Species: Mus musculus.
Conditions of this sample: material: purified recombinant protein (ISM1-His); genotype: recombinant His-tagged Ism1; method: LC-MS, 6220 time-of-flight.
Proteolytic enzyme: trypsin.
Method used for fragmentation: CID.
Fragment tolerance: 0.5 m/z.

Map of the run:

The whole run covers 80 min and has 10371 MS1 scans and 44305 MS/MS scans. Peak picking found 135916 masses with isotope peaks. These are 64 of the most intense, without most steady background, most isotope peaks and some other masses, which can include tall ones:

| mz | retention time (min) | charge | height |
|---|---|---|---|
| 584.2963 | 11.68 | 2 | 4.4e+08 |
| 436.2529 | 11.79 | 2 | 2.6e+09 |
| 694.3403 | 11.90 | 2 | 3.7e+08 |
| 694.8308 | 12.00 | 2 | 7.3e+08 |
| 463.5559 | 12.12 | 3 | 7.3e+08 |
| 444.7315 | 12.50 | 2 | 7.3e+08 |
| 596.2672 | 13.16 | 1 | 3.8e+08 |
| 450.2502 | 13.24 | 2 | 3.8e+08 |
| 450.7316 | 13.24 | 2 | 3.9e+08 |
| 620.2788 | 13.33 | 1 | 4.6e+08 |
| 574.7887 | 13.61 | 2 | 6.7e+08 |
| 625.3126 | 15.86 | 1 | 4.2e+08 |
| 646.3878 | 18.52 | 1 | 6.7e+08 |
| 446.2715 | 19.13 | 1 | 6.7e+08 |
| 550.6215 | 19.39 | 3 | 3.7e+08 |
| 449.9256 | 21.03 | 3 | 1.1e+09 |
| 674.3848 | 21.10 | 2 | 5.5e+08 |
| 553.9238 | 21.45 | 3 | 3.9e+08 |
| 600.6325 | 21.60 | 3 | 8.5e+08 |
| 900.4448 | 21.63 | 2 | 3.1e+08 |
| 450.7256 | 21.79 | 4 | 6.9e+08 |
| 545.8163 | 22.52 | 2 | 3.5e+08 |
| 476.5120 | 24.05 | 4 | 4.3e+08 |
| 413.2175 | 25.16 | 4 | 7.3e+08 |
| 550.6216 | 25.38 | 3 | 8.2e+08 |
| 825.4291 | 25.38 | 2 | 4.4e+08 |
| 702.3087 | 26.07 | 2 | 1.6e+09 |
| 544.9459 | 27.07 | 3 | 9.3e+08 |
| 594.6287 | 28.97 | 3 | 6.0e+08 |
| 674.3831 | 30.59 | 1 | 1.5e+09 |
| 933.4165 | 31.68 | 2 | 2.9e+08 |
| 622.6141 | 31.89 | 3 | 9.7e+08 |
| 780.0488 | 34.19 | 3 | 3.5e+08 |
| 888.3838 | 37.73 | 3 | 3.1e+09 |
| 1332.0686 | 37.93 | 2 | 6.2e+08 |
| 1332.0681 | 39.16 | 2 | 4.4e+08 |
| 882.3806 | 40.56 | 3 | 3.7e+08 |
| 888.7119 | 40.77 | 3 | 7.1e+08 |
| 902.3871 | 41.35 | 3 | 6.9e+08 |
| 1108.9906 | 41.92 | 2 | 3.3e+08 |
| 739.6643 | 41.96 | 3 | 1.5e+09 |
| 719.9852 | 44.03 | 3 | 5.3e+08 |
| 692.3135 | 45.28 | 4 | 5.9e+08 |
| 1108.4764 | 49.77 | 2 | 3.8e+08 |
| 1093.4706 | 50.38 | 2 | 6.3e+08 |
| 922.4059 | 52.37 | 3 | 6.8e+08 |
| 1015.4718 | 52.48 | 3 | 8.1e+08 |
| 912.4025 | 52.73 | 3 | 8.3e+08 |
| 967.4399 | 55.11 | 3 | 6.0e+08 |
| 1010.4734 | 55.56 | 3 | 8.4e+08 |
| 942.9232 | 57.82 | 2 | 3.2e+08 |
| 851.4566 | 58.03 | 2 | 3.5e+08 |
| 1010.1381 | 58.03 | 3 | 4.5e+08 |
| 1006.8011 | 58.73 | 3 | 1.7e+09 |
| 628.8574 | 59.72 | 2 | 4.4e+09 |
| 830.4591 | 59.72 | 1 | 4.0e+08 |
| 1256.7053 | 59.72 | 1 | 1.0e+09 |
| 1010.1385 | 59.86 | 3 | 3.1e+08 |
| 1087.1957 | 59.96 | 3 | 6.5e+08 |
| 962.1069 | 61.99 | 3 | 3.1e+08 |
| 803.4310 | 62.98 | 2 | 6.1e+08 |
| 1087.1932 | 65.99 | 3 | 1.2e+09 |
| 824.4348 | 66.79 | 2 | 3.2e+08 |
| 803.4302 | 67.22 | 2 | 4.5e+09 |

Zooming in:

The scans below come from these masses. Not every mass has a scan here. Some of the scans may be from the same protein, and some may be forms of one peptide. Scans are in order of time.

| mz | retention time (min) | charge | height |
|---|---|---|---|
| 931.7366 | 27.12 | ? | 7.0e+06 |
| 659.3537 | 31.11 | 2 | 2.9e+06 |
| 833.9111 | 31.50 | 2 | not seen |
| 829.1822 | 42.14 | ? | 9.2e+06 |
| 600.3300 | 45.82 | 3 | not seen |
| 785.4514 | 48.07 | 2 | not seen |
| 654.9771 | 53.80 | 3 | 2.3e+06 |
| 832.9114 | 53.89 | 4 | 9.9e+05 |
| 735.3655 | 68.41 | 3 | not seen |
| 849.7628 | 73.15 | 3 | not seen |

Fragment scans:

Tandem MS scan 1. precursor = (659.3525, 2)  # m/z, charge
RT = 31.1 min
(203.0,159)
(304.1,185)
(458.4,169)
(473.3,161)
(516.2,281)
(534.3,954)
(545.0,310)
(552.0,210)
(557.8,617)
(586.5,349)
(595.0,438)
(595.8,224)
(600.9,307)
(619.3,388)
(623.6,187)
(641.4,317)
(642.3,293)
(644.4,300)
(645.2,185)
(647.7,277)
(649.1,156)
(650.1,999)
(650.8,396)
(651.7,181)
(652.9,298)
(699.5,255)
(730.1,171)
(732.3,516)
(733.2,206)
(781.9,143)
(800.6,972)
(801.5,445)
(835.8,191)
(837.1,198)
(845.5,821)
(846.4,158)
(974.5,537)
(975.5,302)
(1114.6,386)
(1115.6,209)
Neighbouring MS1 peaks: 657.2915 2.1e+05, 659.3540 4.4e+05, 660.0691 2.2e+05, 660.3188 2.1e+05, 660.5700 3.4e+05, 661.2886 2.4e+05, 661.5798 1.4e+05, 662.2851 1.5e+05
Rank 1: GASKEILSEVER - confident
Protein: T-complex protein 1 subunit gamma (Cct3, P80318)
Peak assignments:
304.1 y(2)
458.4 b(9) 2+
473.3 b(5)
552.0 y(9) 2+
586.5 b(6) or y(10)-H2O 2+
619.3 y(5)
650.1 parent-H2O 2+
699.5 b(7)
732.3 y(6)
733.2 y(6) M+1
845.5 y(7)
846.4 y(7) M+1
974.5 y(8)
975.5 y(8) M+1

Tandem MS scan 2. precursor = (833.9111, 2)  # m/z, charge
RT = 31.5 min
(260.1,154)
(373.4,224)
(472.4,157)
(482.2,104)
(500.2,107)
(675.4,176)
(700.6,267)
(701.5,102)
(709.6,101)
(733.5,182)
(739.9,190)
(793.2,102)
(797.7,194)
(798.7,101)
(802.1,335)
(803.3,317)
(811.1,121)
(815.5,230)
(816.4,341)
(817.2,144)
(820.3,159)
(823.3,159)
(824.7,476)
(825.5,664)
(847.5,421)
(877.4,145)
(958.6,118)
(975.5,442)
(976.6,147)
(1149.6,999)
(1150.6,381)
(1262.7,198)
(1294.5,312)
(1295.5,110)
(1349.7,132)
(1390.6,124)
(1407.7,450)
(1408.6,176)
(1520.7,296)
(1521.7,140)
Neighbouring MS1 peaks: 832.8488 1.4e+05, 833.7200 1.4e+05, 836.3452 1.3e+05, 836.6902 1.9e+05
Rank 1: TSESLC[+71.0371]QNNM[+15.9949]VILK - fairly confident
Protein: Exportin-1 (Xpo1, Q6P5F9)
Peak assignments:
260.1 y(2)
373.4 y(3)
472.4 y(4)
500.2 b(5)-H2O
675.4 y(11) 2+
733.5 y(6)
739.9 y(12) 2+
820.3 b(7)
824.7 parent-H2O 2+
847.5 y(7)
975.5 y(8)
976.6 y(8) M+1
1149.6 y(9)
1150.6 y(9) M+1
1262.7 y(10)
1294.5 b(11)
1295.5 b(11) M+1
1349.7 y(11)
1390.6 b(12)-NH3
1407.7 b(12)
1408.6 b(12) M+1
1520.7 b(13)
1521.7 b(13) M+1

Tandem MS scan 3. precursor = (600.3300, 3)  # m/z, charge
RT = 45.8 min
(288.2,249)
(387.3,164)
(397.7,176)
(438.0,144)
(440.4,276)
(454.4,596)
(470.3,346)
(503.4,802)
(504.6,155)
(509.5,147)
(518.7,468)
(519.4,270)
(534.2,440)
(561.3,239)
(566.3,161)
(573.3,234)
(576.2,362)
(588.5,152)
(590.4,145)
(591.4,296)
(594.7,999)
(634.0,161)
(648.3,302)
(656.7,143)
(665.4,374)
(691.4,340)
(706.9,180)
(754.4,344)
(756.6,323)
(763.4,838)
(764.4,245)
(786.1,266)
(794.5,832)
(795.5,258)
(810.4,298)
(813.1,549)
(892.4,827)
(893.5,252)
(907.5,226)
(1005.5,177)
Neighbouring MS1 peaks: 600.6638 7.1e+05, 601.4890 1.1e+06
Rank 1: VEKIPGGIIEDSC[+71.0371]VLR - fairly confident
Protein: T-complex protein 1 subunit gamma (Cct3, P80318)
Peak assignments:
288.2 y(2)
387.3 y(3)
397.7 b(8) 2+
454.4 b(9) 2+
470.3 b(4)
503.4 y(8) 2+
518.7 b(10) 2+
561.3 y(4)
576.2 b(11) 2+
588.5 y(10) 2+
594.7 parent-H2O 3+
648.3 y(5)
665.4 y(12) 2+
706.9 b(13) 2+
756.6 b(14) 2+
763.4 y(6)
764.4 y(6) M+1
786.1 y(14) 2+
794.5 b(8)
795.5 b(8) M+1
813.1 b(15) 2+
892.4 y(7)
893.5 y(7) M+1
907.5 b(9)
1005.5 y(8)

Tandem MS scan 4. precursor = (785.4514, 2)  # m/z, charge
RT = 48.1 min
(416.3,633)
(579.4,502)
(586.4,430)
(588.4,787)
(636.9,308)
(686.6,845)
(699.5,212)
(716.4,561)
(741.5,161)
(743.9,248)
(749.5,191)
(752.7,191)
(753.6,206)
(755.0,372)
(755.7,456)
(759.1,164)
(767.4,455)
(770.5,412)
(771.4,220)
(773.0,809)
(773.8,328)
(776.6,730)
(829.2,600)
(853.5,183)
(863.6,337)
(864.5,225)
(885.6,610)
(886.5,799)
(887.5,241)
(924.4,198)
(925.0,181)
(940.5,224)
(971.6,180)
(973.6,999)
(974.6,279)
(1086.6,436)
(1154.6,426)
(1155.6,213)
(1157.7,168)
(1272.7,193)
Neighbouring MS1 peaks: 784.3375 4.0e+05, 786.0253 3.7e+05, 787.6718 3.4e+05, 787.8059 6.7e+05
Rank 1: VVVDALSGLKGDLAGR - confident
Protein: Creatine kinase U-type, mitochondrial (Ckmt1, P30275)
Peak assignments:
416.3 y(4)
579.4 b(6)-H2O or y(12) 2+
588.4 y(6)
636.9 y(13) 2+
686.6 y(14) 2+
716.4 y(7)
741.5 b(8)
776.6 parent-H2O 2+
886.5 y(9)
887.5 y(9) M+1
973.6 y(10)
974.6 y(10) M+1
1086.6 y(11)
1154.6 b(12)
1155.6 b(12) M+1
1157.7 y(12)
1272.7 y(13)

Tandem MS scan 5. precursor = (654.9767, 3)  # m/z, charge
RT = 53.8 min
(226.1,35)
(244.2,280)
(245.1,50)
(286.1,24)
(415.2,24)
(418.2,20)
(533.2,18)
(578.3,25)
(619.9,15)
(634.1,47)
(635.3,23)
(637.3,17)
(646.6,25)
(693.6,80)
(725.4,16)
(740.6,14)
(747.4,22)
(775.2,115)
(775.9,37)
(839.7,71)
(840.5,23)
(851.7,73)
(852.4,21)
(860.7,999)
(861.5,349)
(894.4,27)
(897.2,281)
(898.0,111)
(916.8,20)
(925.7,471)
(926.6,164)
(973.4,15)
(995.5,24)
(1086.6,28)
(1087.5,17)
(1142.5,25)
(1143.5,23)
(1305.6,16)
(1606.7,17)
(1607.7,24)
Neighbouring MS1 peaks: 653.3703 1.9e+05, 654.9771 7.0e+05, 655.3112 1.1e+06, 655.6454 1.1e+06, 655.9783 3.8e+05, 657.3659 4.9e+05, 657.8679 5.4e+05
Rank 1: IGDEYFTFITDC[+71.0371]KDPK - fairly confident
Protein: T-complex protein 1 subunit gamma (Cct3, P80318)
Peak assignments:
226.1 y(2)-H2O
244.2 y(2)
286.1 b(3)
415.2 b(4)
578.3 b(5)
693.6 y(11) 2+
725.4 b(6)
775.2 y(12) 2+
839.7 y(13) 2+
860.7 b(14) 2+
897.2 y(14) 2+
925.7 y(15) 2+
973.4 b(8)
1086.6 b(9)
1087.5 b(9) M+1

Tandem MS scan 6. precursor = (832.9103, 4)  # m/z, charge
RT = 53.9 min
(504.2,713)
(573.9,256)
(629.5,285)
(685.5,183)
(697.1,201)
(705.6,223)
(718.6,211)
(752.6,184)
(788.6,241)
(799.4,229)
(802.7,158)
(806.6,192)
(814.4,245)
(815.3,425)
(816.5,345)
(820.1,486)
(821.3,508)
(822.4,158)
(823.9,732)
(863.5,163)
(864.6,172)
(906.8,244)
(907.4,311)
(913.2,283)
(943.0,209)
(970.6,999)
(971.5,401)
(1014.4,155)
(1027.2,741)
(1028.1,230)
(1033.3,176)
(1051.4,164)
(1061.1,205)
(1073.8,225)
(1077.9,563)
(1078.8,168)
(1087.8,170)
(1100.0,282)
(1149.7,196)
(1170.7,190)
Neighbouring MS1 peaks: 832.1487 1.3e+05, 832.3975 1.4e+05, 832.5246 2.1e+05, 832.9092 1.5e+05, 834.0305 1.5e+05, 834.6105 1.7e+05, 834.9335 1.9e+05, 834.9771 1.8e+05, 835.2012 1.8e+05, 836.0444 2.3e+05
Rank 1: LC[+71.0371]DKTTPTGWTLDQC[+71.0371]IQTGVDNPGHPFIK as its M+1 isotope - fairly confident
Protein: Creatine kinase U-type, mitochondrial (Ckmt1, P30275)
Peak assignments:
504.2 y(4)
705.6 y(13) 2+
752.6 b(13) 2+
913.2 y(16) 2+
970.6 y(17) 2+
1014.4 y(27) 3+
1027.2 y(18) 2+
1077.9 y(19) 2+
1170.7 y(20) 2+

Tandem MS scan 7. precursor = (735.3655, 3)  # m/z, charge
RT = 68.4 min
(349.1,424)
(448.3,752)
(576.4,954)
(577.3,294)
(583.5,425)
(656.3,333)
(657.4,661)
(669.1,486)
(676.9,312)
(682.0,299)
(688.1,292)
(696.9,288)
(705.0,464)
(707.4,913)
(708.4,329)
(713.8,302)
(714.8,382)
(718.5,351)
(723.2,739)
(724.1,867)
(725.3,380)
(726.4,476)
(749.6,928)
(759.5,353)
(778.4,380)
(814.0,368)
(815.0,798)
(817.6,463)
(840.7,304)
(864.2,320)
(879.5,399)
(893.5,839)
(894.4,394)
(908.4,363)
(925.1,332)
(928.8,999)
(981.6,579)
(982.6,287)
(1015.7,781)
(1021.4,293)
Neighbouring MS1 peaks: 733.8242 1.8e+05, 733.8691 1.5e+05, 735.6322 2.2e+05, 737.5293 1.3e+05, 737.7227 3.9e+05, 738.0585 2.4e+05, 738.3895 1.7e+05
Rank 1: EILSEVERNLQDAMQVC[+71.0371]R - fairly confident
Protein: T-complex protein 1 subunit gamma (Cct3, P80318)
Peak assignments:
349.1 y(2)
448.3 y(3)
576.4 y(4)
577.3 y(4) M+1
656.3 b(11) 2+
707.4 y(5)
708.4 y(5) M+1
713.8 b(12) 2+
749.6 b(13) 2+
778.4 y(6)
815.0 b(14) 2+
893.5 y(7)
894.4 y(7) M+1
925.1 y(15) 2+
928.8 b(16) 2+
981.6 y(16) 2+
1015.7 b(17) 2+
1021.4 y(8)

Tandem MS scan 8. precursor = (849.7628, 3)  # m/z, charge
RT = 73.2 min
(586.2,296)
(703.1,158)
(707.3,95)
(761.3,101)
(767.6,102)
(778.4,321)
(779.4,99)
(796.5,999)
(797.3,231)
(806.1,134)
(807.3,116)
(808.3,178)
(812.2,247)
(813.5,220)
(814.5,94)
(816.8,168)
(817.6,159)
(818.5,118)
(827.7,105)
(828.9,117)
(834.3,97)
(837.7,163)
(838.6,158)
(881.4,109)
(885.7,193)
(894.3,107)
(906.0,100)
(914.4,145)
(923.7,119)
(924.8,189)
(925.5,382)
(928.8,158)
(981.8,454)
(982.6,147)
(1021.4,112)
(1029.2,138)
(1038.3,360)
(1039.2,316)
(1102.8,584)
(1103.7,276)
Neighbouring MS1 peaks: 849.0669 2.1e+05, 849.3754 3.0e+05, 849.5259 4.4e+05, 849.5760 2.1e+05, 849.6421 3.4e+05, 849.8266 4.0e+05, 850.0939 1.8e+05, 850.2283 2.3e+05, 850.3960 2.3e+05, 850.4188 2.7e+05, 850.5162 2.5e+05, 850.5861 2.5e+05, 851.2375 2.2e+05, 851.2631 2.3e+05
Compared with scan 7, the neutral mass is about 343.19 Da heavier. The peaks in common include that scan's y(5), y(6), y(8) and y(16) 2+. Moved by the same mass, divided by the ion's charge: scan 7's b(12) 2+ to 885.7 (b(16) 2+ here).
Rank 1: GASKEILSEVERNLQDAMQVC[+71.0371]R - fairly confident
Protein: T-complex protein 1 subunit gamma (Cct3, P80318)
Peak assignments:
586.2 b(6)
703.1 y(11) 2+
707.3 y(5)
767.6 y(12) 2+
778.4 y(6)
779.4 y(6) M+1
816.8 y(13) 2+
881.4 y(14) 2+
885.7 b(16) 2+
981.8 y(16) 2+
1021.4 y(8)
1038.3 y(17) 2+
1102.8 y(18) 2+

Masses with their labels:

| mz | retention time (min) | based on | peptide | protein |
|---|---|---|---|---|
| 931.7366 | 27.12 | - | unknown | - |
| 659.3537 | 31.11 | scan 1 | GASKEILSEVER | Cct3 |
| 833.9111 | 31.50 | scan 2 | TSESLC[+71.0371]QNNM[+15.9949]VILK | Xpo1 |
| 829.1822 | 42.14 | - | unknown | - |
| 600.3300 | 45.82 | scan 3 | VEKIPGGIIEDSC[+71.0371]VLR | Cct3 |
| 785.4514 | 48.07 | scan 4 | VVVDALSGLKGDLAGR | Ckmt1 |
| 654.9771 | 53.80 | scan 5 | IGDEYFTFITDC[+71.0371]KDPK | Cct3 |
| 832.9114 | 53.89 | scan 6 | LC[+71.0371]DKTTPTGWTLDQC[+71.0371]IQTGVDNPGHPFIK as its M+1 isotope | Ckmt1 |
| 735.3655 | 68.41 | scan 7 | EILSEVERNLQDAMQVC[+71.0371]R | Cct3 |
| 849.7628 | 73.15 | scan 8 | GASKEILSEVERNLQDAMQVC[+71.0371]R | Cct3 |

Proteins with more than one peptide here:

- Scans 1, 3, 5, 7 and 8: 5 peptides of T-complex protein 1 subunit gamma (Cct3, P80318). These scans cover residues 201-216, 355-370 and 378-399 of its 545 residues.
- Scans 4 and 6: 2 peptides of Creatine kinase U-type, mitochondrial (Ckmt1, P30275). These scans cover residues 76-104 and 191-206 of its 418 residues.